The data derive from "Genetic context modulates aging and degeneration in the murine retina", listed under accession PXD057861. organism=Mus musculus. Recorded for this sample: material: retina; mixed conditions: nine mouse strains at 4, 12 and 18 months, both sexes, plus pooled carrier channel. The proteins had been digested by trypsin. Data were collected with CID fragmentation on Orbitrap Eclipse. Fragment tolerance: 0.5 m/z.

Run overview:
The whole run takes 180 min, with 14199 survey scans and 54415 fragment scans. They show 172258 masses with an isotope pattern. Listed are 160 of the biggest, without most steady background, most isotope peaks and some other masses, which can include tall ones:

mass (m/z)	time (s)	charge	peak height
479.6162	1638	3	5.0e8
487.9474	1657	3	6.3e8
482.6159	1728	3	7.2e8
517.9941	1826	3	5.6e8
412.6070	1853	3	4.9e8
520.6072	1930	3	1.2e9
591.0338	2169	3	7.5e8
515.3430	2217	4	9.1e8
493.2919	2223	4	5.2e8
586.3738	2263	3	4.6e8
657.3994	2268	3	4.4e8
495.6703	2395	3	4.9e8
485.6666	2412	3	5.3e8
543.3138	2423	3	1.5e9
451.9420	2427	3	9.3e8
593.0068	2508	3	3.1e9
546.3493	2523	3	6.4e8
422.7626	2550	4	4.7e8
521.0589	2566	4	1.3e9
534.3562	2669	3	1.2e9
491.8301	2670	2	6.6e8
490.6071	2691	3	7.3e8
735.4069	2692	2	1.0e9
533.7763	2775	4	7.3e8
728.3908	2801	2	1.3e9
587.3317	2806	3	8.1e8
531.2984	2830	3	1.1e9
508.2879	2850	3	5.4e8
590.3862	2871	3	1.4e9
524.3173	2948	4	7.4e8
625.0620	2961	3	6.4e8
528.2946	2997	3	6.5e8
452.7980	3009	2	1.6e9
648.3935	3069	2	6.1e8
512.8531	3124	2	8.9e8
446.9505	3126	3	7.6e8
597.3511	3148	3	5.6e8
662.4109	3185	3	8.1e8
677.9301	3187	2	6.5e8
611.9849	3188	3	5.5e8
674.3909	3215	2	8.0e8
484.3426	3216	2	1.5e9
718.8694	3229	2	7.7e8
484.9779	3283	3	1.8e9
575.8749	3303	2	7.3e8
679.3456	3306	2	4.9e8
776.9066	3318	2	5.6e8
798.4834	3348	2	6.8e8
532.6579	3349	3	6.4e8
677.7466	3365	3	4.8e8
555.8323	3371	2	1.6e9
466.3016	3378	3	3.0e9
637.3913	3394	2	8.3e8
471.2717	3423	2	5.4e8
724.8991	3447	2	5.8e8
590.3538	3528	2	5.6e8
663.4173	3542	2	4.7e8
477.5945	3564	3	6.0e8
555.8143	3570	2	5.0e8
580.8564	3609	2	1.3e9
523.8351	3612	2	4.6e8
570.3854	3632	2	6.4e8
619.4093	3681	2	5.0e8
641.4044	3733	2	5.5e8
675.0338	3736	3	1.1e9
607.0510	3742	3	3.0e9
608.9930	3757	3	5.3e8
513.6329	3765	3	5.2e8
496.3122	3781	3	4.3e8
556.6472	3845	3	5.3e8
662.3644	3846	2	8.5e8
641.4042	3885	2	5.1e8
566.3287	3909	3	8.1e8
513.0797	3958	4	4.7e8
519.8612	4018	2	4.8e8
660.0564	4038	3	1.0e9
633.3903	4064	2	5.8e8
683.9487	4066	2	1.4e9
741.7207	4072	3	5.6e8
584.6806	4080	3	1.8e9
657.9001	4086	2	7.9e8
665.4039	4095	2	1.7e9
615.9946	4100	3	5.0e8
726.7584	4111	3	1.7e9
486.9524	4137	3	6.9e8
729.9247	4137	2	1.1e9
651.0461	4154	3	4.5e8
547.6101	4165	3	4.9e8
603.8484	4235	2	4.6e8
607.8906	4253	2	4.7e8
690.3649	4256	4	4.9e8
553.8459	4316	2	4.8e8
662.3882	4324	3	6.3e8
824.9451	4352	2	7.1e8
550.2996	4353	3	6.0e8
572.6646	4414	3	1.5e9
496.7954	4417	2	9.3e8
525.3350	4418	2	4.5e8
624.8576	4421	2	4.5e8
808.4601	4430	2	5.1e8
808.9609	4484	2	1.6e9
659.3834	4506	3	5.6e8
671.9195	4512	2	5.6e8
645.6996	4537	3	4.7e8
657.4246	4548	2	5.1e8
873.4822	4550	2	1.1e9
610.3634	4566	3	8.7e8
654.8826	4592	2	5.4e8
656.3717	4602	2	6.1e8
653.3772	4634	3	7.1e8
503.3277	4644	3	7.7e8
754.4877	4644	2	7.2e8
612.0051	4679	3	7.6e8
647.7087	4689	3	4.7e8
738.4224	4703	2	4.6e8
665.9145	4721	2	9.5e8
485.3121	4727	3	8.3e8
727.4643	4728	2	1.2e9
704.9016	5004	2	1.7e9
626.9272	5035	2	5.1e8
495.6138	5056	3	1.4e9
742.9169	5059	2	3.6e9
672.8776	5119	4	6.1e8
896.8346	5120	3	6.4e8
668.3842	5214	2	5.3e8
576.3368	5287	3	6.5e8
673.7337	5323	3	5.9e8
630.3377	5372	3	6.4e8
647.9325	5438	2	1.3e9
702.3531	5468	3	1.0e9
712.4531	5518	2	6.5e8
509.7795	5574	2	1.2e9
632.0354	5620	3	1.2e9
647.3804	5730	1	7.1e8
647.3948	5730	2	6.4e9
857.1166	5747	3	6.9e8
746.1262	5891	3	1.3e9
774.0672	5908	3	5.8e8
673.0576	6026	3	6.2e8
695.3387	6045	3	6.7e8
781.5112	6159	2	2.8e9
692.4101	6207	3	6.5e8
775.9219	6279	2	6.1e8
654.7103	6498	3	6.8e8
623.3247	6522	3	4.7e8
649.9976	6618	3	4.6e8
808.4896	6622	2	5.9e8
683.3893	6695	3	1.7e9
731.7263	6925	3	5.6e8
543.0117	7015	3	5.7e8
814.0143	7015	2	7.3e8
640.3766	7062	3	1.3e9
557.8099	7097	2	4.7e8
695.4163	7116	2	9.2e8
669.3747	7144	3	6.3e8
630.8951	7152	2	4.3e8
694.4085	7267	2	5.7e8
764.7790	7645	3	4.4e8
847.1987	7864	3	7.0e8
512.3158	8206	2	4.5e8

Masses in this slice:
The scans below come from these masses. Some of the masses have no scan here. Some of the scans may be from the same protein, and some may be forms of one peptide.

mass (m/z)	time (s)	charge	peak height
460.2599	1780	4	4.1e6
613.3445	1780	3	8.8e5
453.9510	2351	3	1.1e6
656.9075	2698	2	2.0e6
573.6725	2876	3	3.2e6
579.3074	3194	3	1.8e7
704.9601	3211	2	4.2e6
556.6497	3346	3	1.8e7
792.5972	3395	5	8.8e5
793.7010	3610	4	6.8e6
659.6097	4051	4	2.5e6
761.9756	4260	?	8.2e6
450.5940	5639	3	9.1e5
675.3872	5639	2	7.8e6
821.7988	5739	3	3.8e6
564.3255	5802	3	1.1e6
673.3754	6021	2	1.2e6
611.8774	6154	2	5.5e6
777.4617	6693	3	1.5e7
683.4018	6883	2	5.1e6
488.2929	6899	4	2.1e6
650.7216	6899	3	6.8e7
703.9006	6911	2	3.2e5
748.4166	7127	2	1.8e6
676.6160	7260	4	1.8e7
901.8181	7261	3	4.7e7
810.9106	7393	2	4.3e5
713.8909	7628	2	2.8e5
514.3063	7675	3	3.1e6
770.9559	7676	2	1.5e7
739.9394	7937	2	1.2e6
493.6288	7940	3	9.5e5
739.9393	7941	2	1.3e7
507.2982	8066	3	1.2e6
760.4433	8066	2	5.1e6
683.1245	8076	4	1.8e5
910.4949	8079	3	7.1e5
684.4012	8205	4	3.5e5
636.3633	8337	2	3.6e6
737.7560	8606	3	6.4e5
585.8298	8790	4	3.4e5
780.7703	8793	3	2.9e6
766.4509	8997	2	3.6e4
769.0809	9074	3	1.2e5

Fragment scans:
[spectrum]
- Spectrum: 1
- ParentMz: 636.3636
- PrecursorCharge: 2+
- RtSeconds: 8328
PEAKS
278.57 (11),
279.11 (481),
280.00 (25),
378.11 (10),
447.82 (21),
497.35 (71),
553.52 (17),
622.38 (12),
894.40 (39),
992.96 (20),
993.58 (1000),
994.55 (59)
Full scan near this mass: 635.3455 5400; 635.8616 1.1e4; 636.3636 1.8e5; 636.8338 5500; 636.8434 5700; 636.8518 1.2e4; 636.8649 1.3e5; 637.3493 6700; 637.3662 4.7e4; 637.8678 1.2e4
First choice: [TMTpro]-FTDLLVPY
Confidence: probable, 85%
Next best: -
Assigned peaks: y2 279.11, y3 378.11, b5 894.40, b6 993.58, b6 13C 994.55

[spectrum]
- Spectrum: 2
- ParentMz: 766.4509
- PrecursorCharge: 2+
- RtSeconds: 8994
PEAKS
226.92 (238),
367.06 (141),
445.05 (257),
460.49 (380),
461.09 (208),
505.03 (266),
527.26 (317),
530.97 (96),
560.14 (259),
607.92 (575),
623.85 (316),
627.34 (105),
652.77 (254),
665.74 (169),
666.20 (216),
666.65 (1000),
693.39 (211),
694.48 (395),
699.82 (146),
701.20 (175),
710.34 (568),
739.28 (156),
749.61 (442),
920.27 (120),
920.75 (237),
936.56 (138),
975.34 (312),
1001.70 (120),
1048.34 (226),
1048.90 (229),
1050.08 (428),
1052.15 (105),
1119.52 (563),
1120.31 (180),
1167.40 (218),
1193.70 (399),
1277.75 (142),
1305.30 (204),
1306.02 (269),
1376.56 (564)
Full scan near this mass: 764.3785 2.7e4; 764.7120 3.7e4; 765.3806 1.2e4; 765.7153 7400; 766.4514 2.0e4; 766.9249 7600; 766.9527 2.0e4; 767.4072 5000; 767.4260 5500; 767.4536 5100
First choice: [TMTpro]-ILYLIQAWAH
Confidence: confident, 99%
Next best: -
Assigned peaks: y2 226.92, a3 666.20, b3 694.48, b5 920.75, y8 1001.70, b7 1119.52, a8 1277.75, b9 1376.56

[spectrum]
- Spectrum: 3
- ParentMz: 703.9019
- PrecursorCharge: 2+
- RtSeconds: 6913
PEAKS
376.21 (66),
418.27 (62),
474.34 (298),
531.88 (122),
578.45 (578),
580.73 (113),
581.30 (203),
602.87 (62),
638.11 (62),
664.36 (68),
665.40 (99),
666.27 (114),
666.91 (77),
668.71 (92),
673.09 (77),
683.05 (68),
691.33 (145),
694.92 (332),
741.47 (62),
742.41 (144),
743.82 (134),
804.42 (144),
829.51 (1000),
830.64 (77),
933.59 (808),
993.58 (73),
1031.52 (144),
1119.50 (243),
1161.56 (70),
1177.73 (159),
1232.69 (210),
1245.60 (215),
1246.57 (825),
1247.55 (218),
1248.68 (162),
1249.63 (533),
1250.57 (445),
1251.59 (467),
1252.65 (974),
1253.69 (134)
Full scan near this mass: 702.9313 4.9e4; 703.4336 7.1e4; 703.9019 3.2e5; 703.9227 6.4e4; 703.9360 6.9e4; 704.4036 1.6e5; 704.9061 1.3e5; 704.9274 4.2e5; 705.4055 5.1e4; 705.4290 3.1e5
First choice: [TMTpro]-ASDLLEWIR
Confidence: confident, 99%
Next best: -
Assigned peaks: b1 376.21, y3 474.34, b3 578.45, b4 691.33, precursor-H2O 2+ 694.92, b5 804.42, y6 829.51, y6 13C 830.64, b6 933.59, y8 1031.52, b7 1119.50, b8 1232.69

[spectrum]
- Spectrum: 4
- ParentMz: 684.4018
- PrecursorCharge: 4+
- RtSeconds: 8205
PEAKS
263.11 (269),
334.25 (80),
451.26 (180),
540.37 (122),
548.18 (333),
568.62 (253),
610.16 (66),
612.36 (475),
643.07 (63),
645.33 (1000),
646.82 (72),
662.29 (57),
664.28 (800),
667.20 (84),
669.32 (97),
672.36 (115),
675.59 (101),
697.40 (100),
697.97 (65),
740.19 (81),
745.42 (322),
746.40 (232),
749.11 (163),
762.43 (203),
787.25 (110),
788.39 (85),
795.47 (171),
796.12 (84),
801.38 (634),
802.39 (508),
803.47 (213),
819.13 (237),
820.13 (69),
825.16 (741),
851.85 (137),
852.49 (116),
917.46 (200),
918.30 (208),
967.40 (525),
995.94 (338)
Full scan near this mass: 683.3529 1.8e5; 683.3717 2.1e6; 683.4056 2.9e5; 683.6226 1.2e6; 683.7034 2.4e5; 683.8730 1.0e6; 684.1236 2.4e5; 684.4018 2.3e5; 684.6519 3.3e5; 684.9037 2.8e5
First choice: [TMTpro]-LPFK[TMTpro]PTTPVIMVGPGTGVAPF
Confidence: confident, 99%
Next best: -
Assigned peaks: y2 263.11, y3 334.25, b4 2+ 548.18, b6 2+ 646.82, b3 662.29, b7 2+ 697.40, y8 745.42, b9 2+ 795.47, b10 2+ 851.85, b11 2+ 917.46, b12 2+ 967.40, b13 2+ 995.94

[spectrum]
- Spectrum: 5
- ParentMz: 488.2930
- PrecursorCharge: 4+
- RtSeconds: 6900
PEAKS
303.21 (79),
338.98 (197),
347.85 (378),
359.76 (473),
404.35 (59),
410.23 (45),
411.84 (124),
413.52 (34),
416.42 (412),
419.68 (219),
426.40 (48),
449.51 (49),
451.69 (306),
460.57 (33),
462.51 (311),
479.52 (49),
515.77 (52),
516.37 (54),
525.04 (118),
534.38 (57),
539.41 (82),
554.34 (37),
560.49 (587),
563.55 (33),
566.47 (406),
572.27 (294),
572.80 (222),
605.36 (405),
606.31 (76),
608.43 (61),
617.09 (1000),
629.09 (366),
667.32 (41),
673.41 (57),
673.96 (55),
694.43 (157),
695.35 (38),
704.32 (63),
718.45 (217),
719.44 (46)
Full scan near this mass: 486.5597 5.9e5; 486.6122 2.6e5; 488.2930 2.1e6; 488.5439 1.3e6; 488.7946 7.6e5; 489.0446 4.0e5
First choice: [TMTpro]-DNALLAQLIQDK[TMTpro]
Confidence: confident, 99%
Next best: -
Assigned peaks: y3 2+ 347.85, b6 2+ 451.69, y6 2+ 525.04, b2 534.38, y7 2+ 560.49, y2 566.47, b8 2+ 572.27, b3 605.36, b3 13C 606.31, y8 2+ 617.09, b9 2+ 629.09, y9 2+ 673.41, y3 694.43, y3 13C 695.35, b4 718.45, b4 13C 719.44

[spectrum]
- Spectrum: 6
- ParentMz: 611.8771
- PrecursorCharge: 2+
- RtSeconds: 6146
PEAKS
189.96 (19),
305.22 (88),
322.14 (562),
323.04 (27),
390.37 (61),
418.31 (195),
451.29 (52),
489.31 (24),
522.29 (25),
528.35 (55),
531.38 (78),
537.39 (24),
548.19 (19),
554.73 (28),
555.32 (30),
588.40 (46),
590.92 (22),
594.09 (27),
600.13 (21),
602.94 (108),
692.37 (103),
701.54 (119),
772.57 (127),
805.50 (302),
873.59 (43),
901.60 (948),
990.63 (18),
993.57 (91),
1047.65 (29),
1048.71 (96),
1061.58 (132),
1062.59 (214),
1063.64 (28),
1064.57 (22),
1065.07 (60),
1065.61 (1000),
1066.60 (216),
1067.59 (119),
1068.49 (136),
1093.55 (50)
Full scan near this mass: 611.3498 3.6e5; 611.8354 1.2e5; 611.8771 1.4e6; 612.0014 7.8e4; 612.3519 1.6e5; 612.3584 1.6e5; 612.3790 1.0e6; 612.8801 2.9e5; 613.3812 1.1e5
First choice: [TMTpro]-ILGLAEFR
Confidence: confident, 99%
Next best: -
Assigned peaks: y2-NH3 305.22, y2 322.14, a1 390.37, b1 418.31, y3 451.29, y4 522.29, b2 531.38, b3 588.40, precursor-H2O 2+ 602.94, y6 692.37, b4 701.54, b5 772.57, y7 805.50, a6 873.59, b6 901.60, b7 1048.71

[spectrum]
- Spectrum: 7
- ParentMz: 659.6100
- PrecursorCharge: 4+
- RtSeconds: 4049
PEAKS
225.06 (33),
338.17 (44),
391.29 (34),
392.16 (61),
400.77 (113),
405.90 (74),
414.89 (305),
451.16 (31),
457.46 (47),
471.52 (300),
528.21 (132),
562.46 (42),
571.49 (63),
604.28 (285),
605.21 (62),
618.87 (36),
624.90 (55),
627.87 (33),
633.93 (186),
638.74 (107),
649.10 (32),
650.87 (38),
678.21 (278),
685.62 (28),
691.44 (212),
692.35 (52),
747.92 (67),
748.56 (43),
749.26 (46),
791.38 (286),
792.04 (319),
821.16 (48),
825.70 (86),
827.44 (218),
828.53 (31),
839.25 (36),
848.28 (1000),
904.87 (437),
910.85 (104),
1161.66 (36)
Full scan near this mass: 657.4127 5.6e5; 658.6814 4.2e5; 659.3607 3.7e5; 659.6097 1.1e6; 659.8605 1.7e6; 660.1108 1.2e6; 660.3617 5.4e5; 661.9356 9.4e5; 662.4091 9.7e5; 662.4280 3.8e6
First choice: [TMTpro]-SPDSHLLSLDSNK[TMTpro]IESER
Confidence: confident, 99%
Next best: -
Assigned peaks: y3 391.29, b1 392.16, b5 2+ 414.89, b6 2+ 471.52, y11 3+ or b7 2+ 528.21, b8 2+ 571.49, b3 604.28, b3 13C 605.21, b9-H2O 2+ 618.87, b9 2+ 627.87, y8 2+ 633.93, y14 3+ 649.10, y15 3+ 678.21, b10 2+ 685.62, y9 2+ or b4 691.44, y10 2+ 747.92, y11 2+ 791.38, y12 2+ 848.28, y13 2+ 904.87, y7-H2O 1161.66

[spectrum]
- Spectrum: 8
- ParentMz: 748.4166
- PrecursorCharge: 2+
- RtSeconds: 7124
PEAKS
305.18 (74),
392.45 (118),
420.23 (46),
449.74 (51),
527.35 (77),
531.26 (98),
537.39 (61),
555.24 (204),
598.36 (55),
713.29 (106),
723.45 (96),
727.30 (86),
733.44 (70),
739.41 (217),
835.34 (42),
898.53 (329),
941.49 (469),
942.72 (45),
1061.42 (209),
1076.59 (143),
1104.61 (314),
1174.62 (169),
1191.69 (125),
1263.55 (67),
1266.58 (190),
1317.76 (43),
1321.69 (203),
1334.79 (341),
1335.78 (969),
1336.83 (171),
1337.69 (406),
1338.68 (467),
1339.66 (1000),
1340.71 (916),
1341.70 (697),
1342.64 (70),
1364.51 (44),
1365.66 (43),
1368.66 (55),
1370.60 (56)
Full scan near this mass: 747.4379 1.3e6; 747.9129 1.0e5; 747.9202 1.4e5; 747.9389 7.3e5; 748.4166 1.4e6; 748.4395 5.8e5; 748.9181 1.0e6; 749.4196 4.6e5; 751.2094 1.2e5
First choice: [TMTpro]-SYPVFYLFR
Confidence: confident, 99%
Next best: -
Assigned peaks: y2-NH3 305.18, a2 527.35, b2-H2O 537.39, b2 555.24, y4 598.36, a4 723.45, b4-H2O 733.44, precursor-H2O 2+ 739.41, b5 898.53, y7 941.49, b6 1061.42, y8 1104.61, b7 1174.62, b8 1321.69

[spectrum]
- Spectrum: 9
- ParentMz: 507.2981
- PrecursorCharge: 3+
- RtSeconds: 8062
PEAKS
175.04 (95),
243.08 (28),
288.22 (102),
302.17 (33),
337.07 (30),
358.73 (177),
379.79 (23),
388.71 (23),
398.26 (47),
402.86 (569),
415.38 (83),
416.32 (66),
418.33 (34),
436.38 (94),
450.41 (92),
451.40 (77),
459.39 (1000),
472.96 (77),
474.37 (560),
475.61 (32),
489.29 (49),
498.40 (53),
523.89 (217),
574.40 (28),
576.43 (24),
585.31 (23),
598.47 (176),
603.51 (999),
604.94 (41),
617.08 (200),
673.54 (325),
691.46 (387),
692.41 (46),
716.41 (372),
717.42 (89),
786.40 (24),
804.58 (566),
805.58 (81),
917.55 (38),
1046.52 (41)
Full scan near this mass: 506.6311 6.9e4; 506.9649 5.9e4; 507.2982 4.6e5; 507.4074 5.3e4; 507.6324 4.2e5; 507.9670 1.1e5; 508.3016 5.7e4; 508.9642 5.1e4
Against scan 3, the neutral mass is about 113.08 Da heavier. Recurring here: that scan's y3. Shifted by that mass: scan 3's b1 to 489.29 (b2 here), b3 to 691.46 (b4 here), b4 to 804.58 (b5 here), b5 to 917.55 (b6 here), b6 to 1046.52 (b7 here).
First choice: [TMTpro]-LASDLLEWIR
Confidence: confident, 99%
Next best: -
Assigned peaks: y1 175.04, y2 288.22, y4 2+ 302.17, y5 2+ 358.73, b5 2+ 402.86, y6 2+ 415.38, b1 418.33, b6-H2O 2+ 450.41, b6 2+ 459.39, y7 2+ 472.96, y3 474.37, b2 489.29, b7 2+ 523.89, b3 576.43, y4-H2O 585.31, y4 603.51, b8 2+ 617.08, b9 2+ 673.54, b4 691.46, b4 13C 692.41, y5 716.41, y5 13C 717.42, b5 804.58, b5 13C 805.58, b6 917.55, b7 1046.52

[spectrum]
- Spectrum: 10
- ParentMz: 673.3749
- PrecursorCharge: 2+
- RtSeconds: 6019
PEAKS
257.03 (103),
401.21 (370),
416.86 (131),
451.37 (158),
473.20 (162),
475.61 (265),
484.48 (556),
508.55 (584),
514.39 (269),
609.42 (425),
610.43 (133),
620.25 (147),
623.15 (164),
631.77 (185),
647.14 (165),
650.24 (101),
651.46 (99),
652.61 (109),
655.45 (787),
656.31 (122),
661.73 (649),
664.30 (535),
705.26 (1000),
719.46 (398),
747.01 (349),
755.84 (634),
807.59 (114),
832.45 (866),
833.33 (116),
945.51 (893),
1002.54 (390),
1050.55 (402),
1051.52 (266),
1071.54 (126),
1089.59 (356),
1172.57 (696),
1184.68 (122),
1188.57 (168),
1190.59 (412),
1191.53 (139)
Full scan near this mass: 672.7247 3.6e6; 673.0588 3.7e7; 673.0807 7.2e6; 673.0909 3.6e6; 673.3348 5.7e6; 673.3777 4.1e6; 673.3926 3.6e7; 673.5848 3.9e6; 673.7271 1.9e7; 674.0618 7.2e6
First choice: [TMTpro]-WEVLIGSTH
Confidence: confident, 99%
Next best: -
Assigned peaks: y2 257.03, y4 401.21, y5 514.39, b2 620.25, precursor-H2O 2+ 664.30, b3 719.46, b4 832.45, b4 13C 833.33, b5 945.51, b6 1002.54, b7-H2O 1071.54, b7 1089.59, b8 1190.59, b8 13C 1191.53

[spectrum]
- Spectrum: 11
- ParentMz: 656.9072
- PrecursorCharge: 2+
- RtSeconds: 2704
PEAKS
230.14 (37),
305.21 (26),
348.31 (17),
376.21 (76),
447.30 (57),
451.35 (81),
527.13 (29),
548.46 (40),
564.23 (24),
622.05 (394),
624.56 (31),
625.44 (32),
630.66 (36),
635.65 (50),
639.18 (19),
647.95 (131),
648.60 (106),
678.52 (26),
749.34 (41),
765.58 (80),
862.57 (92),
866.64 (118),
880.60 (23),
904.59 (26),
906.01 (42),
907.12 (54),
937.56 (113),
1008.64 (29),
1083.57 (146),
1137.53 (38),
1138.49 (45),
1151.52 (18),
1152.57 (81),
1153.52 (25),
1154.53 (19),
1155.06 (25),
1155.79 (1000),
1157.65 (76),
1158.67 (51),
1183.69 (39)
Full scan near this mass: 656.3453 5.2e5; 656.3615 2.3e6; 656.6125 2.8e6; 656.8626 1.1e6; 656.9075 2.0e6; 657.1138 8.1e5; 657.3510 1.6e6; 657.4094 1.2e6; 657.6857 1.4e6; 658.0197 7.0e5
First choice: [TMTpro]-AATSNLK[TMTpro]
Confidence: confident, 99%
Next best: -
Assigned peaks: a1 348.31, b1 376.21, b2 447.30, y1 451.35, b3 548.46, b4 635.65, precursor-H2O 2+ 647.95, y3 678.52, b5 749.34, y4 765.58, b6 862.57, y5 866.64, y6 937.56

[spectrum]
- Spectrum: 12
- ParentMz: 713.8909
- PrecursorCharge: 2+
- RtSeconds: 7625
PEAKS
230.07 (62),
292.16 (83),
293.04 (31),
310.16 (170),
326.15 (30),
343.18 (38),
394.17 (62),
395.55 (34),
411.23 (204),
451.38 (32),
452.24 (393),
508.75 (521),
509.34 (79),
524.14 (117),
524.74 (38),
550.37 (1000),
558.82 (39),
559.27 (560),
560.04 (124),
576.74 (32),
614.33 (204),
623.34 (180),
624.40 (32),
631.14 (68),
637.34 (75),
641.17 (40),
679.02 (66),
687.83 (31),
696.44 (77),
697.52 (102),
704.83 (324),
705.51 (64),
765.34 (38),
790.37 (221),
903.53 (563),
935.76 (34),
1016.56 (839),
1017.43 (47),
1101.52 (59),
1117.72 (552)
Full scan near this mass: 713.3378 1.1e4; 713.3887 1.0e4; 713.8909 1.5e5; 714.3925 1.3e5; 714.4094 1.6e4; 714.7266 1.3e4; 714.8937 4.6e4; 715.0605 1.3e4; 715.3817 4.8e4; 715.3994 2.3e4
First choice: [TMTpro]-DLEQILTQY
Confidence: confident, 99%
Next best: -
Assigned peaks: y2-H2O 292.16, y2 310.16, y3-NH3 394.17, y3 411.23, y4 524.14, y5 637.34, precursor-H2O 2+ 704.83, y6 765.34, b4 790.37, b5 903.53, b6 1016.56, b6 13C 1017.43, b7 1117.72

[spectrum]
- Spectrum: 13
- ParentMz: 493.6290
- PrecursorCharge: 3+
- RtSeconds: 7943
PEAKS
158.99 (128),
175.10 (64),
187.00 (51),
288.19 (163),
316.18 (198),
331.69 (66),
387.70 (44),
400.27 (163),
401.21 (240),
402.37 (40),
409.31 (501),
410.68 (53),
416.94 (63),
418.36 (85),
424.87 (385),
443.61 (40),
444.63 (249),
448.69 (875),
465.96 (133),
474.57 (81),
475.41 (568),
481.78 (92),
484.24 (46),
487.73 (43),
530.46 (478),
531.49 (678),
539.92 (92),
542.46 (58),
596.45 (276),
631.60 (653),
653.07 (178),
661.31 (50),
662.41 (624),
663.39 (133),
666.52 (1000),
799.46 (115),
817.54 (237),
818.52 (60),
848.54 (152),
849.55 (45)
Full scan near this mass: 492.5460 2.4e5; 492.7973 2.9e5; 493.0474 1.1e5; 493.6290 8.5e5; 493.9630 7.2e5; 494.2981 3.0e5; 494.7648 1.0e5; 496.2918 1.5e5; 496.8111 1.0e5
First choice: [TMTpro]-ILMWTELIR
Confidence: confident, 99%
Next best: -
Assigned peaks: imm. W 158.99, y1 175.10, y2 288.19, y5 2+ 316.18, y6-H2O 2+ 400.27, y3 401.21, y3 13C 402.37, y6 2+ 409.31, b1 418.36, b4 2+ 424.87, y7-H2O 2+ 465.96, precursor-H2O 3+ 487.73, y4 530.46, b2 or y8 2+ 531.49, b6 2+ 539.92, b7 2+ 596.45, y5 631.60, b8 2+ 653.07, b3 662.41, b3 13C 663.39, y6-H2O 799.46, y6 817.54, y6 13C 818.52, b4 848.54, b4 13C 849.55

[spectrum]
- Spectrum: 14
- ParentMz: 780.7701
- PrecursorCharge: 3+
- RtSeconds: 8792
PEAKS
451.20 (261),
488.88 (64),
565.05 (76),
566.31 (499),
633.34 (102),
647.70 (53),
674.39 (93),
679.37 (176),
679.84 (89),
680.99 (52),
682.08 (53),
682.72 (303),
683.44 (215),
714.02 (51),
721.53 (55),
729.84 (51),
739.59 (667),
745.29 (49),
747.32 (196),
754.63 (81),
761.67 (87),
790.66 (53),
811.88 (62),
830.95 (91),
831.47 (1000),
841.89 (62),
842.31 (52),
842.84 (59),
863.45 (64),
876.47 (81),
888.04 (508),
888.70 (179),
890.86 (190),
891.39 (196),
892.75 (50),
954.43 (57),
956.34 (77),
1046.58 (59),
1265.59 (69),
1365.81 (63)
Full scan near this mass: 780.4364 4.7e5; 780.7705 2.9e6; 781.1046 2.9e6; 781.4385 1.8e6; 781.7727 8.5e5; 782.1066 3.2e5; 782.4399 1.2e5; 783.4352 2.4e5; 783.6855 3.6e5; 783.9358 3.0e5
First choice: [TMTpro]-ELETVC[Carbamidomethyl]NDVLALLDK[TMTpro]
Confidence: confident, 99%
Next best: -
Assigned peaks: y1 451.20, y6 2+ 488.88, y2 566.31, b8 2+ 633.34, y3 679.37, b9 2+ 682.72, b10 2+ 739.59, b12 2+ 831.47, y5 863.45, b5 876.47, b13 2+ 888.04, b8 1265.59

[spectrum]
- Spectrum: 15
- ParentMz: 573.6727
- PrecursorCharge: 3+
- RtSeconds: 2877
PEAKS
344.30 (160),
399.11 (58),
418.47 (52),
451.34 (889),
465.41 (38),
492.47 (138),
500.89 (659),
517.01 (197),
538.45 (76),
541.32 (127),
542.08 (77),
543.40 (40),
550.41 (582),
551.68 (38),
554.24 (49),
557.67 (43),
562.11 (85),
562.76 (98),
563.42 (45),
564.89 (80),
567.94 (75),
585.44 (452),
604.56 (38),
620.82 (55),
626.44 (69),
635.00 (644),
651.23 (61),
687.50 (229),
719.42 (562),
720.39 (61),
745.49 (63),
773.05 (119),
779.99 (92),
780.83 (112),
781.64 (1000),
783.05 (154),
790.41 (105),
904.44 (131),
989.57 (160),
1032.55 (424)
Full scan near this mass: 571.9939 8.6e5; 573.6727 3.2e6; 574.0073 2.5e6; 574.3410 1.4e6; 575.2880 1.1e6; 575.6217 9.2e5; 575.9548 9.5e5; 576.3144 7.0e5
First choice: [TMTpro]-LVSDANQHVK[TMTpro]
Confidence: confident, 99%
Next best: -
Assigned peaks: y3 2+ 344.30, y1 451.34, y5 2+ 465.41, y6 2+ 500.89, b7 2+ 517.01, y2 550.41, b8 2+ 585.44, b9 2+ 635.00, y9 2+ 651.23, y3 687.50, b4 719.42, b4 13C 720.39, b5 790.41, b6 904.44, b7 1032.55

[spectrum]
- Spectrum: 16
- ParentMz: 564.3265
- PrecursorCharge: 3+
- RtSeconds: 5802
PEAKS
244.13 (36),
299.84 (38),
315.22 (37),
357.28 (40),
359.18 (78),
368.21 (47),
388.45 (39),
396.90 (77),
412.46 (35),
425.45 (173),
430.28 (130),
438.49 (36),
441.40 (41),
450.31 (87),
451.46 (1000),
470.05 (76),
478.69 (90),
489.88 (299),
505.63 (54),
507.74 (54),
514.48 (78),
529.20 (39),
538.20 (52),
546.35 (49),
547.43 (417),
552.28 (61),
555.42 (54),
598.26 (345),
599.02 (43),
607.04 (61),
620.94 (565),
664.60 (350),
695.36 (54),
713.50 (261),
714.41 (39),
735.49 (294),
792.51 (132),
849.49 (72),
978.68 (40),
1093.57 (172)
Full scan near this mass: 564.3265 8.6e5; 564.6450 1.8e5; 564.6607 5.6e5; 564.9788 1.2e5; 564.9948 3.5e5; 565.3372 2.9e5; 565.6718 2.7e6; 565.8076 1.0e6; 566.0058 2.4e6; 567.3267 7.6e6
First choice: [TMTpro]-FLVAGGEDFK[TMTpro]
Confidence: confident, 99%
Next best: -
Assigned peaks: y2 2+ 299.84, y3 2+ 357.28, b5 2+ 396.90, b6 2+ 425.45, y5-H2O 2+ 441.40, y5 2+ 450.31, y1 451.46, y6 2+ 478.69, b7 2+ 489.88, y7 2+ 514.48, b8 2+ 547.43, y2 598.26, b3 664.60, y3-H2O 695.36, y3 713.50, y3 13C 714.41, b4 735.49, b5 792.51, b6 849.49, b7 978.68, b8 1093.57

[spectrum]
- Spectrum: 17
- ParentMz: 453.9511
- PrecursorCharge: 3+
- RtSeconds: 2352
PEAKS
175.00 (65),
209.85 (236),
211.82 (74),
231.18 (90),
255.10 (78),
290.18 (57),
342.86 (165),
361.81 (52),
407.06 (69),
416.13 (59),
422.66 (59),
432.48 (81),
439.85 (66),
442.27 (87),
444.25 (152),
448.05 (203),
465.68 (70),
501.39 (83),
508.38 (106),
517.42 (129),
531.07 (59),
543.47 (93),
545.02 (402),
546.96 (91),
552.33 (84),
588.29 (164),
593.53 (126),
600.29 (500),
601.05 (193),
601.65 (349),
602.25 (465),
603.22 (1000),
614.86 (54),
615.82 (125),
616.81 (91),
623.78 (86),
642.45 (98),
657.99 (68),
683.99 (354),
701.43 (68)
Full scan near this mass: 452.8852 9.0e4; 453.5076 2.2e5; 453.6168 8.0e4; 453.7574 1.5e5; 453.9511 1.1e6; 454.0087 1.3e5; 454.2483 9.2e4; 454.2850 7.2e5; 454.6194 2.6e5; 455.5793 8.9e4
First choice: [TMTpro]-RVVLASASPR
Confidence: confident, 99%
Next best: -
Assigned peaks: y1 175.00, b1 2+ 231.18, y2-NH3 255.10, precursor-H2O 3+ 448.05, b6 2+ 465.68, b7 2+ 501.39, y5 517.42, b8 2+ 545.02, y6 588.29, b9 2+ 593.53, b3-NH3 642.45, y7 701.43

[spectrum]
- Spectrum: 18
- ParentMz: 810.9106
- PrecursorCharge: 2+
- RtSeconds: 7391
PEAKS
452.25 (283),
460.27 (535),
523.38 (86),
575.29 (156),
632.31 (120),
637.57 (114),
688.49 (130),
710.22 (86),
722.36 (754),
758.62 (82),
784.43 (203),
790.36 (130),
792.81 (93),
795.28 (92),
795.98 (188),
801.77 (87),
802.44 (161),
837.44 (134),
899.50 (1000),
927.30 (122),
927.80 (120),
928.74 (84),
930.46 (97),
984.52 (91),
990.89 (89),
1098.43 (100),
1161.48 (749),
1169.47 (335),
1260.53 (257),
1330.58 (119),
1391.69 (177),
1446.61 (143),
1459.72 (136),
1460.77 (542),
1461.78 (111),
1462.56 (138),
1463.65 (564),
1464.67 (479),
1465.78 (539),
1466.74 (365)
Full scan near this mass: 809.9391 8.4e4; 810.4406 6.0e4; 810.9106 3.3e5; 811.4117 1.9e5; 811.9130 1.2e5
First choice: [TMTpro]-FANFDFDVWR
Confidence: confident, 99%
Next best: -
Assigned peaks: b1 452.25, y3 460.27, b2 523.38, y4 575.29, y5 722.36, b4 784.43, precursor-H2O 2+ 801.77, y6 837.44, b5 899.50, y7 984.52, y8 1098.43, b7 1161.48, y9 1169.47, b8 1260.53, b9 1446.61

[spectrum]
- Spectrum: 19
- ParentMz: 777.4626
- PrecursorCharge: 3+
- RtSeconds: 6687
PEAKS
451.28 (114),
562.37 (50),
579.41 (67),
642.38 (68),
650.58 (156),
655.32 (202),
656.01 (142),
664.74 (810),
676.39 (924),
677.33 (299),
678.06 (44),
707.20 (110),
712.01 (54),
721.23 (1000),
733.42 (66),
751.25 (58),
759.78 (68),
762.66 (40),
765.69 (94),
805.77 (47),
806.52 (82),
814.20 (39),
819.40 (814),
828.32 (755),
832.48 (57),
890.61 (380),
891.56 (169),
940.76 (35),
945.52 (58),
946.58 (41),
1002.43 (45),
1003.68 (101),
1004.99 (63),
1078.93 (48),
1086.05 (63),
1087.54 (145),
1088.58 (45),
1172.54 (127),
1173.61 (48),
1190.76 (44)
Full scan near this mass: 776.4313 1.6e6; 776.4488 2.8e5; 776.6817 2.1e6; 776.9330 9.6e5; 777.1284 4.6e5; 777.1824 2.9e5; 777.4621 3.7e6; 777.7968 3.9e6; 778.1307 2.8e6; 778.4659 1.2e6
Against scan 10, the neutral mass is about 984.63 Da heavier. Shared peaks include that scan's b4, b5 and b8.
First choice: [TMTpro]-WEVLIGSTHILTPQK[TMTpro]
Confidence: confident, 99%
Next best: -
Assigned peaks: y1 451.28, y2 579.41, b9-H2O 2+ 655.32, b9 2+ or y9 2+ 664.74, y3 676.39, y3 13C 677.33, b10-H2O 2+ 712.01, b10 2+ 721.23, y12 2+ 806.52, b12 2+ 828.32, b4 832.48, y5 890.61, y5 13C 891.56, b14 2+ 940.76, b5 945.52, b5 13C 946.58, y6 1003.68, b8 1190.76

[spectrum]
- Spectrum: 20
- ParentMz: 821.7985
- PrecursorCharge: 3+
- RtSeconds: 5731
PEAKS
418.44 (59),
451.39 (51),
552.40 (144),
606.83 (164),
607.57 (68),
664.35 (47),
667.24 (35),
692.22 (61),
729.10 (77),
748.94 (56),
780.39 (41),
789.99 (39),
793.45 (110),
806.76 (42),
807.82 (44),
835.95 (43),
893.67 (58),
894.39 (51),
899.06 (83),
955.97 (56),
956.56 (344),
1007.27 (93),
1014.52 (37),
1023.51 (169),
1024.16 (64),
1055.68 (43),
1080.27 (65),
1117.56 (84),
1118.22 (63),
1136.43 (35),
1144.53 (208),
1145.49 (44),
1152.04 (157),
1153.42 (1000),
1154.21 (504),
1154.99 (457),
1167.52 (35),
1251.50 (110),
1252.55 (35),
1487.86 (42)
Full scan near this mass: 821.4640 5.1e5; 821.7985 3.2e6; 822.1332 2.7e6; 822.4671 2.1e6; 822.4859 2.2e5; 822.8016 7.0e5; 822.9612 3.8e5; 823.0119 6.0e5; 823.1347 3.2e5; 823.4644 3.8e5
First choice: [TMTpro]-IMEDTIEDK[TMTpro]LDTK[TMTpro]
Confidence: confident, 99%
Next best: -
Assigned peaks: b1 418.44, y1 451.39, y2 552.40, y5 2+ 606.83, y6 2+ 664.35, y3 667.24, y7 2+ 729.10, y4 780.39, b4 793.45, y9 2+ 835.95, y10 2+ 893.67, b5 894.39, b10 2+ 899.06, b11 2+ 956.56, b12 2+ 1007.27, y12-H2O 2+ 1014.52, y12 2+ 1023.51, b7 1136.43, b8 1251.50, b8 13C 1252.55

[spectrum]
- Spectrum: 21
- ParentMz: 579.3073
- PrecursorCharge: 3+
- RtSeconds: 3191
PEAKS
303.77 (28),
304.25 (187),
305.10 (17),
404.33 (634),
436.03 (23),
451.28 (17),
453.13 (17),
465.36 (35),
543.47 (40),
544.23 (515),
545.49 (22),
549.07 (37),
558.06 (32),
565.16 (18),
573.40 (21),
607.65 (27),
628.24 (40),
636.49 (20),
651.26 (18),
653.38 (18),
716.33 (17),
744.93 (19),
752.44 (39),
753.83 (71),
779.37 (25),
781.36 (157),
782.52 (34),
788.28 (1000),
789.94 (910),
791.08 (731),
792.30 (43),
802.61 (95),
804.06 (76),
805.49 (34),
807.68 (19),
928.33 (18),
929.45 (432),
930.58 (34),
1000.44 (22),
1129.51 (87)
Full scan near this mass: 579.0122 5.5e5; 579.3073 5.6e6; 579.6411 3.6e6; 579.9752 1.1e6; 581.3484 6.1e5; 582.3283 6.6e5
First choice: [TMTpro]-C[Carbamidomethyl]YWDAEK[TMTpro]R
Confidence: confident, 99%
Next best: -
Assigned peaks: y2 2+ 304.25, y4 2+ 404.33, precursor-H2O 3+ 573.40, b2 628.24, y7 2+ 636.49, b7 2+ 781.36, b4 929.45, b4 13C 930.58, b5 1000.44, b6 1129.51

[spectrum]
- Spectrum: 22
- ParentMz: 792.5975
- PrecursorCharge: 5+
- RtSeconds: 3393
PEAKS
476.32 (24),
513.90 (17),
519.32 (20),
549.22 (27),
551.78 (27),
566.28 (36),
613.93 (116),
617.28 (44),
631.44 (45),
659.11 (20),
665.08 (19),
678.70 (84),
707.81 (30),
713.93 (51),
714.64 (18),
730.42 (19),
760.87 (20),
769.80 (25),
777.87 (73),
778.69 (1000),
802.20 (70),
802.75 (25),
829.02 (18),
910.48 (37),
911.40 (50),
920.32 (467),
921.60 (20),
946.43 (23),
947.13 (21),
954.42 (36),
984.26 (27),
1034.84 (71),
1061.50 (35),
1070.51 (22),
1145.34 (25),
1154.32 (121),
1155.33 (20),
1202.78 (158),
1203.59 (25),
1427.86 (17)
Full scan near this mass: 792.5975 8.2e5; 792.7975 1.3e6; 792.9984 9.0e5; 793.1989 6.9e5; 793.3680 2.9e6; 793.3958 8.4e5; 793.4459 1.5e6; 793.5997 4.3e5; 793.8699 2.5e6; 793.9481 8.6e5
First choice: [TMTpro]-K[TMTpro]C[Carbamidomethyl]EAEEAEPPAATQPQTSETQISHLPESER
Confidence: confident, 99%
Next best: -
Assigned peaks: b5 2+ or y16 3+ 613.93, y5 617.28, b6 2+ 678.70, y6 730.42, b8 2+ 778.69, y22 3+ 802.20, y16 2+ 920.32, b12 2+ 946.43, y8 954.42, y17 2+ 984.26, y18 2+ 1034.84, y21 2+ 1154.32, y22 2+ 1202.78

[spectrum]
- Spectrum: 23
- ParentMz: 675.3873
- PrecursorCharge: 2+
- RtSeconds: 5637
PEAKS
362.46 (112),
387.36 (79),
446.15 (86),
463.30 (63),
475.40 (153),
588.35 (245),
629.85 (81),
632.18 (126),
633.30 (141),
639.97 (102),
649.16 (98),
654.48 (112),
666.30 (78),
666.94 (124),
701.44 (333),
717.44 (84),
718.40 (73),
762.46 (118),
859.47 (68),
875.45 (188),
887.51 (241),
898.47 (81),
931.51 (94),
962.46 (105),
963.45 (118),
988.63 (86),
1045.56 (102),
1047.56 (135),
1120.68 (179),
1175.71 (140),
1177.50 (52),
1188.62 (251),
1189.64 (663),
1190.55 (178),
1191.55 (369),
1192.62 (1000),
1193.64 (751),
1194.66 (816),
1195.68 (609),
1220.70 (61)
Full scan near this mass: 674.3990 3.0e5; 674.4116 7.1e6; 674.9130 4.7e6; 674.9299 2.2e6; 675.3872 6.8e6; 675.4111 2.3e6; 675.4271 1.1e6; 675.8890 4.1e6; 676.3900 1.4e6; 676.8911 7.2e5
First choice: [TMTpro]-GLLLWC[Carbamidomethyl]QR
Confidence: confident, 99%
Next best: -
Assigned peaks: y3-NH3 446.15, y3 463.30, b2 475.40, b3 588.35, y4-NH3 632.18, y4 649.16, precursor-H2O 2+ 666.30, b4 701.44, y5 762.46, a5 859.47, y6 875.45, b5 887.51, y7 988.63, b6 1047.56, b7 1175.71

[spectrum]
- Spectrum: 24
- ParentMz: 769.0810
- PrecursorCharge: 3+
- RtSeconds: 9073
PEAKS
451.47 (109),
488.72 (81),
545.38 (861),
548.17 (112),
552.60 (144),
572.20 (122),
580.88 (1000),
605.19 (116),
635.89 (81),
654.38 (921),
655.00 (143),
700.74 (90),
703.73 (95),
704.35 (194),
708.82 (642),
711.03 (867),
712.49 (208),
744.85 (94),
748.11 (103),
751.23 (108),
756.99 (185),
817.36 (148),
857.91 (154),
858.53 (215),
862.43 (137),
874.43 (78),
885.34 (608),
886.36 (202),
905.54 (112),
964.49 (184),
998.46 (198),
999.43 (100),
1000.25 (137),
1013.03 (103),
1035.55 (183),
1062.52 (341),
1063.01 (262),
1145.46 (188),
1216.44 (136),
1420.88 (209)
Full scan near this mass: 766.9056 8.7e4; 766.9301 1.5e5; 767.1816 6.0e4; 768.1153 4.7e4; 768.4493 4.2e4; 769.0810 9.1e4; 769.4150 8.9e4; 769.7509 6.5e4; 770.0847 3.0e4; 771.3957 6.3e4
First choice: [TMTpro]-TLTEINIAFLPYESQVY
Confidence: probable, 90%
Next best: -
Assigned peaks: b6 2+ 488.72, b7 2+ 545.38, b8 2+ 580.88, b9 2+ 654.38, b10 2+ 711.03, b5 862.43, y7 885.34, y7 13C 886.36, b13 2+ 905.54, y8 998.46, y8 13C 999.43, b15 2+ 1013.03, b16 2+ 1062.52, y9 1145.46, y10 1216.44, b10 1420.88

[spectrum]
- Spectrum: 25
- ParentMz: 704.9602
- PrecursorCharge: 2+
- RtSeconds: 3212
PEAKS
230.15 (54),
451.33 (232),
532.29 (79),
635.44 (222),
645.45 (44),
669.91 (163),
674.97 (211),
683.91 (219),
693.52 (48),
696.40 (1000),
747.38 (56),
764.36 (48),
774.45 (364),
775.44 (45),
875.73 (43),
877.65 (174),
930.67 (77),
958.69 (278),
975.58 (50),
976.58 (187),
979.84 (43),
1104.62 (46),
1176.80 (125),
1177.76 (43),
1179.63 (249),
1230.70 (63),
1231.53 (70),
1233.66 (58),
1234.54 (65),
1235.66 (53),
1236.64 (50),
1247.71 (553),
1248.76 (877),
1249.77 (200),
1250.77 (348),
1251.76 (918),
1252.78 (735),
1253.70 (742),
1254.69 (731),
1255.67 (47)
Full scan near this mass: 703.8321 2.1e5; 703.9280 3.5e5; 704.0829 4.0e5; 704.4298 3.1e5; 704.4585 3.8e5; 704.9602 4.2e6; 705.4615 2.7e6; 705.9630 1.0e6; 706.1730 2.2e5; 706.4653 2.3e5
First choice: [TMTpro]-ARLEALK[TMTpro]
Confidence: probable, 95%
Next best: -
Assigned peaks: y1 451.33, b2 532.29, y3 635.44, b3 645.45, y4-NH3 747.38, y4 764.36, b4 774.45, b4 13C 775.44, y5 877.65, a6 930.67, b6 958.69

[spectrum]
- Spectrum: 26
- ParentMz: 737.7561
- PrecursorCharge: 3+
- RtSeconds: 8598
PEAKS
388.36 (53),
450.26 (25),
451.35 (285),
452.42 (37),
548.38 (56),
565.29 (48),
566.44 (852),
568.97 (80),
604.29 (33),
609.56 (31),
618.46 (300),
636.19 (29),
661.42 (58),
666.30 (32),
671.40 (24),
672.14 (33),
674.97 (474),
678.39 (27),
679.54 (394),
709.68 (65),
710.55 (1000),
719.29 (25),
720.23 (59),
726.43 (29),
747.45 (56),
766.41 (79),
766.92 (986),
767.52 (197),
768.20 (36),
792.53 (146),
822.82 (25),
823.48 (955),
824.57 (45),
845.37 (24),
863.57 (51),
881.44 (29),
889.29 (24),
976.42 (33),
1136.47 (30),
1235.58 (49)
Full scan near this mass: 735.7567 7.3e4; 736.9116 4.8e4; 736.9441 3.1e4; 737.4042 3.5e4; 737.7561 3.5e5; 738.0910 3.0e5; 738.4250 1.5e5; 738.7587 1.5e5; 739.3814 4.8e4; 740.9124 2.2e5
Compared with scan 14, the neutral mass is about 129.04 Da lighter. Recurring here: that scan's y1, y2, y3 and y5. Shifted by that mass, divided by the ion's charge: that scan's b5 to 747.45 (b4 here), b8 to 1136.47 (b7 here), b8 2+ to 568.97 (b7 2+ here), b9 2+ to 618.46 (b8 2+ here), b10 2+ to 674.97 (b9 2+ here).
First choice: [TMTpro]-LETVC[Carbamidomethyl]NDVLALLDK[TMTpro]
Confidence: confident, 99%
Next best: -
Assigned peaks: y1 451.35, y1 13C 452.42, y2-H2O 548.38, y2 566.44, b7 2+ 568.97, b8 2+ 618.46, y3-H2O 661.42, b9 2+ 674.97, y3 679.54, b10 2+ 710.55, b4 747.45, b11 2+ 766.92, y4 792.53, b12 2+ 823.48, y5 863.57, b7 1136.47, b8 1235.58

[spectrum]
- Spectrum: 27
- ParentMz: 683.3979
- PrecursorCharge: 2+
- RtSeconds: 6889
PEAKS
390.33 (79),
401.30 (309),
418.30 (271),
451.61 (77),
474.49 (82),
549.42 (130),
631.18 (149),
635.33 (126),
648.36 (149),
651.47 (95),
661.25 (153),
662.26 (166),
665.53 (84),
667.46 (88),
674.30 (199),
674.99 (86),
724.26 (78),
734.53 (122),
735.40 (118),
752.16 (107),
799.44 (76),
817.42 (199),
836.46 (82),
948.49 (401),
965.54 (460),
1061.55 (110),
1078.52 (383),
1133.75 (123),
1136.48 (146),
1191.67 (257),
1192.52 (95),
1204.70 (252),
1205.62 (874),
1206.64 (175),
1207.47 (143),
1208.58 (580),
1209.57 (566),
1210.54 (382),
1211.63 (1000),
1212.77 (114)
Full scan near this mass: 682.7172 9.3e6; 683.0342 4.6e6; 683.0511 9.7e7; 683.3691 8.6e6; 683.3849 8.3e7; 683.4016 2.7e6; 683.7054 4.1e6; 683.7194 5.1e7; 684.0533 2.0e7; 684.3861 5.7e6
Relative to scan 13, this peptide measures about 113.08 Da lighter. Recurring here: that scan's b1, y3 and y6. Shifted by that mass: scan 13's b3 to 549.42 (b2 here), b4 to 735.40 (b3 here).
First choice: [TMTpro]-LMWTELIR
Confidence: confident, 99%
Next best: -
Assigned peaks: a1 390.33, y3 401.30, b1 418.30, b2 549.42, precursor-H2O 2+ 674.30, b3 735.40, y6-H2O 799.44, y6 817.42, b4 836.46, y7 948.49, b5 965.54, b6 1078.52, b7 1191.67, b7 13C 1192.52

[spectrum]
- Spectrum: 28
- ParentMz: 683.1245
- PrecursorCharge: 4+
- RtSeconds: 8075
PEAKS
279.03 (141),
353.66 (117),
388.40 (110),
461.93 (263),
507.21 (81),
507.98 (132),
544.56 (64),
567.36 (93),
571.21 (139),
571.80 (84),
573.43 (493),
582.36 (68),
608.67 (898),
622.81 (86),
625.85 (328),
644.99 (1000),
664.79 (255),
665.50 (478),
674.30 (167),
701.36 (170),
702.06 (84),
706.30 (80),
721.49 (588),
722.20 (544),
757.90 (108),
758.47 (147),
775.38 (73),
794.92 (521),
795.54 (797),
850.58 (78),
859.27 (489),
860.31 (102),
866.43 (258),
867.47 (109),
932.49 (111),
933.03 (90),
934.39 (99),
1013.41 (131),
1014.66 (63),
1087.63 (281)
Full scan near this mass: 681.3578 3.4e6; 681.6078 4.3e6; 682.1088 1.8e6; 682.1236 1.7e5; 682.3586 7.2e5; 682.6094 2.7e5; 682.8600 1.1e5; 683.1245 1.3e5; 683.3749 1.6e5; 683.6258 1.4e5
First choice: [TMTpro]-GSQEC[Carbamidomethyl]FQFILPALPHAIDLLR
Confidence: probable, 90%
Next best: -
Assigned peaks: y15 3+ 573.43, y11 2+ 608.67, b8 2+ 644.99, y12 2+ 664.79, b4 706.30, y13 2+ 721.49, b10 2+ 757.90, y14 2+ 794.92, y15 2+ 859.27, b5 866.43, b5 13C 867.47, y16 2+ 932.49, y8 934.39, b6 1013.41

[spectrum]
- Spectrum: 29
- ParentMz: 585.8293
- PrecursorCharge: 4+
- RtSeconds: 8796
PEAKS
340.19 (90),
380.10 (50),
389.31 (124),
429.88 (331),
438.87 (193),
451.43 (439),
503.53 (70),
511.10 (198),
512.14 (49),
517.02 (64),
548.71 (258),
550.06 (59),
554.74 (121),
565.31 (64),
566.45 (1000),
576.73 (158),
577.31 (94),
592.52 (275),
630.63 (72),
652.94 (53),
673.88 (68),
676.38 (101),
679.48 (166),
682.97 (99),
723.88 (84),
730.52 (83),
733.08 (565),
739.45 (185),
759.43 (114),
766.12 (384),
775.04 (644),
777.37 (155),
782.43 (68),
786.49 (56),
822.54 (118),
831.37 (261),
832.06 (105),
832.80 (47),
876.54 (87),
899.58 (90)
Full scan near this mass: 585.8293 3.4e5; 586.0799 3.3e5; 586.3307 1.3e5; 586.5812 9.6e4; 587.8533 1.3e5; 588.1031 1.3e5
The same neutral mass as scan 14, at another charge and at about the same time. Shared peaks include scan 14's b5, b9 2+, b10 2+, b12 2+, y1, y2 and y3.
First choice: [TMTpro]-ELETVC[Carbamidomethyl]NDVLALLDK[TMTpro]
Confidence: confident, 99%
Next best: -
Assigned peaks: y1 451.43, y2 566.45, y9 2+ 652.94, b9-H2O 2+ 673.88, b3 676.38, y3 679.48, b9 2+ 682.97, b10-H2O 2+ 730.52, y10 2+ 733.08, b10 2+ 739.45, b4-H2O 759.43, b11-H2O 2+ 766.12, b11 2+ 775.04, b4 777.37, y11 2+ 782.43, b12-H2O 2+ 822.54, b12 2+ 831.37, b5 876.54

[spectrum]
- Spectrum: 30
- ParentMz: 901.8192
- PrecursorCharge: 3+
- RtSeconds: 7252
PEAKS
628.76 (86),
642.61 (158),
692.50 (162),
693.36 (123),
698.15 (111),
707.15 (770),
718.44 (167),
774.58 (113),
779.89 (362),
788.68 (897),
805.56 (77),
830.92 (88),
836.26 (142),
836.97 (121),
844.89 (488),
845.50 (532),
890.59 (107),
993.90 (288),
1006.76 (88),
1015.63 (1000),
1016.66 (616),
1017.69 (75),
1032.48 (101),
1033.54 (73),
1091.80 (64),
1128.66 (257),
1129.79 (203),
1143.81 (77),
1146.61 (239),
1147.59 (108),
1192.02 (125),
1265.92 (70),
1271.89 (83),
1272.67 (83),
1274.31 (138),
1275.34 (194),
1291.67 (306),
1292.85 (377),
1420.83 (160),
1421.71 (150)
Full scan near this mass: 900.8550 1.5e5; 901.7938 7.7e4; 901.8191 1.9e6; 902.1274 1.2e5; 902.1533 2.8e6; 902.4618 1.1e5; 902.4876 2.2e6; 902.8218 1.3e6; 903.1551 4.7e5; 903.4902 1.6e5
First choice: [TMTpro]-IANDNSLNHEYLPILGLAEFR
Confidence: confident, 99%
Next best: -
Assigned peaks: b9 2+ 642.61, y6 692.50, b10 2+ 707.15, b4 718.44, b11 2+ 788.68, y7 805.56, b12 2+ 844.89, y17 2+ 993.90, b15 2+ 1006.76, y9 1015.63, y9 13C 1016.66, b7 1032.48, b7 13C 1033.54, b17 2+ 1091.80, y10 or b8-H2O 1128.66, y20 2+ 1143.81, b8 1146.61, b8 13C 1147.59, b19 2+ 1192.02, y11 1291.67, y12 1420.83, y12 13C 1421.71

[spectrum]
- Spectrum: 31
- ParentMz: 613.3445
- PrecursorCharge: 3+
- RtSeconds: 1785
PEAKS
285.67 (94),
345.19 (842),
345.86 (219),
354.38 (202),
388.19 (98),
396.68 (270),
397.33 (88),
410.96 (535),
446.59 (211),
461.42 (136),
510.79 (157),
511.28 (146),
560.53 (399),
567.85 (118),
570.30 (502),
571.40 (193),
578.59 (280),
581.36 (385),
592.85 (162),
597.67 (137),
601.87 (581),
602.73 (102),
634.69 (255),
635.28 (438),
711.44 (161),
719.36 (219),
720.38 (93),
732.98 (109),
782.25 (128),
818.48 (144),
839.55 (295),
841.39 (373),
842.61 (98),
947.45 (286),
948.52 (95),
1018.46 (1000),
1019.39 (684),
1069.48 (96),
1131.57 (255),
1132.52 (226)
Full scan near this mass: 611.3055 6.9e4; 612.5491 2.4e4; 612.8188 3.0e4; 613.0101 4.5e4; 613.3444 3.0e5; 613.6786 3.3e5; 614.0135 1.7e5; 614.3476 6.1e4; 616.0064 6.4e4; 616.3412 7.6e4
First choice: HK[TMTpro]HIAEVSQEVTR
Confidence: confident, 99%
Next best: -
Assigned peaks: b2 2+ 285.67, b3 2+ 354.38, b4 2+ 410.96, b5 2+ 446.59, b6 2+ 510.79, b7 2+ 560.53, y12 3+ 567.85, b2 570.30, b2 13C 571.40, y11 2+ 635.28, y6 719.36, y6 13C 720.38, b11 2+ 782.25, y7 818.48, y8 947.45, y8 13C 948.52, y9 1018.46, y9 13C 1019.39, y10 1131.57, y10 13C 1132.52

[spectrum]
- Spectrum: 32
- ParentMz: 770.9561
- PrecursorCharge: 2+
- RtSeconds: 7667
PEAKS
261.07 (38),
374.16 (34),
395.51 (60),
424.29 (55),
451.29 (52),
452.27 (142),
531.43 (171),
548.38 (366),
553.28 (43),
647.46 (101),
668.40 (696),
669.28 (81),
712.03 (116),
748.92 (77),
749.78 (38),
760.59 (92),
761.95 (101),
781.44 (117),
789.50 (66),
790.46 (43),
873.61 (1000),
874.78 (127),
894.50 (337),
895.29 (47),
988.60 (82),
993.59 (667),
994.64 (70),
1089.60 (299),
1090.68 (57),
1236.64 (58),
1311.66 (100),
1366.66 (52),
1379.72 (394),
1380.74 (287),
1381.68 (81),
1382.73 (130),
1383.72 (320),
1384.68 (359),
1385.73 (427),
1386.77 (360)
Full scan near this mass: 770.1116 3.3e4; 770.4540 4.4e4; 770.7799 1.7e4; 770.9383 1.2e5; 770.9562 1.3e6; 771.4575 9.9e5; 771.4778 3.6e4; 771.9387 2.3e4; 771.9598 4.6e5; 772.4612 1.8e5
Compared with scan 1, the neutral mass is about 269.18 Da heavier. Recurring here: that scan's b5 and b6. Shifted by that mass: scan 1's y2 to 548.38 (y4 here), y3 to 647.46 (y5 here).
First choice: [TMTpro]-FTDLLVPYLR
Confidence: confident, 99%
Next best: -
Assigned peaks: a1 424.29, y3 451.29, b1 452.27, y4 548.38, b2 553.28, y5 647.46, b3 668.40, b3 13C 669.28, y6 760.59, precursor-H2O 2+ 761.95, b4 781.44, y7 873.61, y7 13C 874.78, b5 894.50, y8 988.60, b6 993.59, b6 13C 994.64, y9 1089.60, b7 1090.68, b8-NH3 1236.64

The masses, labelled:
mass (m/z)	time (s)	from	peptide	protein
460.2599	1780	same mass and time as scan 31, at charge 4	HK[TMTpro]HIAEVSQEVTR	Stxbp1
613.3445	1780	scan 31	HK[TMTpro]HIAEVSQEVTR	Stxbp1
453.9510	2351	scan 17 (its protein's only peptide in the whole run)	[TMTpro]-RVVLASASPR	Uncharacterized protein (Q9D927) (rests on one peptide)
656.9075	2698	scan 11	[TMTpro]-AATSNLK[TMTpro]	Ppp2r1a
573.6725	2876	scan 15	[TMTpro]-LVSDANQHVK[TMTpro]	Ppp2r1a
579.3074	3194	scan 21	[TMTpro]-C[Carbamidomethyl]YWDAEK[TMTpro]R	Got1
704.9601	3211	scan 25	[TMTpro]-ARLEALK[TMTpro]	Got1
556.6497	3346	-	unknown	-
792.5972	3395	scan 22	[TMTpro]-K[TMTpro]C[Carbamidomethyl]EAEEAEPPAATQPQTSETQISHLPESER	a variant or close relative of Acin1
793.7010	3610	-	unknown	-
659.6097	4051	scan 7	[TMTpro]-SPDSHLLSLDSNK[TMTpro]IESER	Impg1
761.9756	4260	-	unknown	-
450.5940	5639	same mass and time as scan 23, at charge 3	[TMTpro]-GLLLWC[Carbamidomethyl]QR	Actn4 (or a close relative)
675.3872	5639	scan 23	[TMTpro]-GLLLWC[Carbamidomethyl]QR	Actn4 (or a close relative)
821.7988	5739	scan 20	[TMTpro]-IMEDTIEDK[TMTpro]LDTK[TMTpro]	Stxbp1
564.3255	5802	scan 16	[TMTpro]-FLVAGGEDFK[TMTpro]	Strap
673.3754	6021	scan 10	[TMTpro]-WEVLIGSTH	Stxbp1
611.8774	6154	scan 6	[TMTpro]-ILGLAEFR	Got1
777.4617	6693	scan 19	[TMTpro]-WEVLIGSTHILTPQK[TMTpro]	Stxbp1
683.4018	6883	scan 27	[TMTpro]-LMWTELIR	Ndufs8
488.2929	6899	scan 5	[TMTpro]-DNALLAQLIQDK[TMTpro]	Stxbp1
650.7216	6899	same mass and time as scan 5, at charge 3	[TMTpro]-DNALLAQLIQDK[TMTpro]	Stxbp1
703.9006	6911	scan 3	[TMTpro]-ASDLLEWIR	Actn4 (or a close relative)
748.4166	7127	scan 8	[TMTpro]-SYPVFYLFR	Erp29
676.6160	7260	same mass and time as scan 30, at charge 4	[TMTpro]-IANDNSLNHEYLPILGLAEFR	Got1
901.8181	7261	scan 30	[TMTpro]-IANDNSLNHEYLPILGLAEFR	Got1
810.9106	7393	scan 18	[TMTpro]-FANFDFDVWR	Macf1
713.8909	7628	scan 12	[TMTpro]-DLEQILTQY	Uck1
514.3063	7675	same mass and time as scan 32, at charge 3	[TMTpro]-FTDLLVPYLR	Impg1
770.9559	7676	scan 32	[TMTpro]-FTDLLVPYLR	Impg1
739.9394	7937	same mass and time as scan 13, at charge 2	[TMTpro]-ILMWTELIR	Ndufs8
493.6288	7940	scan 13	[TMTpro]-ILMWTELIR	Ndufs8
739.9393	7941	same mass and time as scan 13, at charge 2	[TMTpro]-ILMWTELIR	Ndufs8
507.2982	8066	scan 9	[TMTpro]-LASDLLEWIR	Actn4 (or a close relative)
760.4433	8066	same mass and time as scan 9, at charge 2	[TMTpro]-LASDLLEWIR	Actn4 (or a close relative)
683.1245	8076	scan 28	[TMTpro]-GSQEC[Carbamidomethyl]FQFILPALPHAIDLLR	Gphn
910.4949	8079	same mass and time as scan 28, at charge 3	[TMTpro]-GSQEC[Carbamidomethyl]FQFILPALPHAIDLLR	Gphn
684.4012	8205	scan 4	[TMTpro]-LPFK[TMTpro]PTTPVIMVGPGTGVAPF	Por
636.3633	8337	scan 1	[TMTpro]-FTDLLVPY	Impg1
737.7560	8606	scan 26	[TMTpro]-LETVC[Carbamidomethyl]NDVLALLDK[TMTpro]	Ywhah
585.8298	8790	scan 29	[TMTpro]-ELETVC[Carbamidomethyl]NDVLALLDK[TMTpro]	Ywhah
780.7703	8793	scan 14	[TMTpro]-ELETVC[Carbamidomethyl]NDVLALLDK[TMTpro]	Ywhah
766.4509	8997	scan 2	[TMTpro]-ILYLIQAWAH	Hgs
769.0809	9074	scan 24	[TMTpro]-TLTEINIAFLPYESQVY	Stxbp1

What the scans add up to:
- Scans 1, 7 and 32: 3 peptides of Interphotoreceptor matrix proteoglycan 1 (Impg1, Q8R1W8). These scans cover residues 320-337 and 609-618 of its 798 residues.
- Scans 3, 9 and 23: 3 peptides of Alpha-actinin-4 (Actn4, P57780). These scans cover residues 169-176 and 302-311 of its 912 residues. Each could also come from a close relative.
- Scans 5, 10, 19, 20, 24 and 31: 6 peptides of Syntaxin-binding protein 1 (Stxbp1, O08599). These scans cover residues 129-145, 197-208, 293-305, 485-497 and 563-577 of its 594 residues.
- Scans 6, 21, 25 and 30: 4 peptides of Aspartate aminotransferase, cytoplasmic (Got1, P05201). These scans cover residues 61-81, 160-167 and 340-346 of its 413 residues.
- Scans 11 and 15: 2 peptides of Serine/threonine-protein phosphatase 2A 65 kDa regulatory subunit A alpha isoform (Ppp2r1a, Q76MZ3). These scans cover residues 333-342 and 461-467 of its 589 residues.
- Scans 13 and 27: 2 peptides of NADH dehydrogenase [ubiquinone] iron-sulfur protein 8, mitochondrial (Ndufs8, Q8K3J1). These scans cover residues 60-68 of its 212 residues.
- Scans 14, 26 and 29: 2 peptides of 14-3-3 protein eta (Ywhah, P68510). These scans cover residues 92-106 of its 246 residues.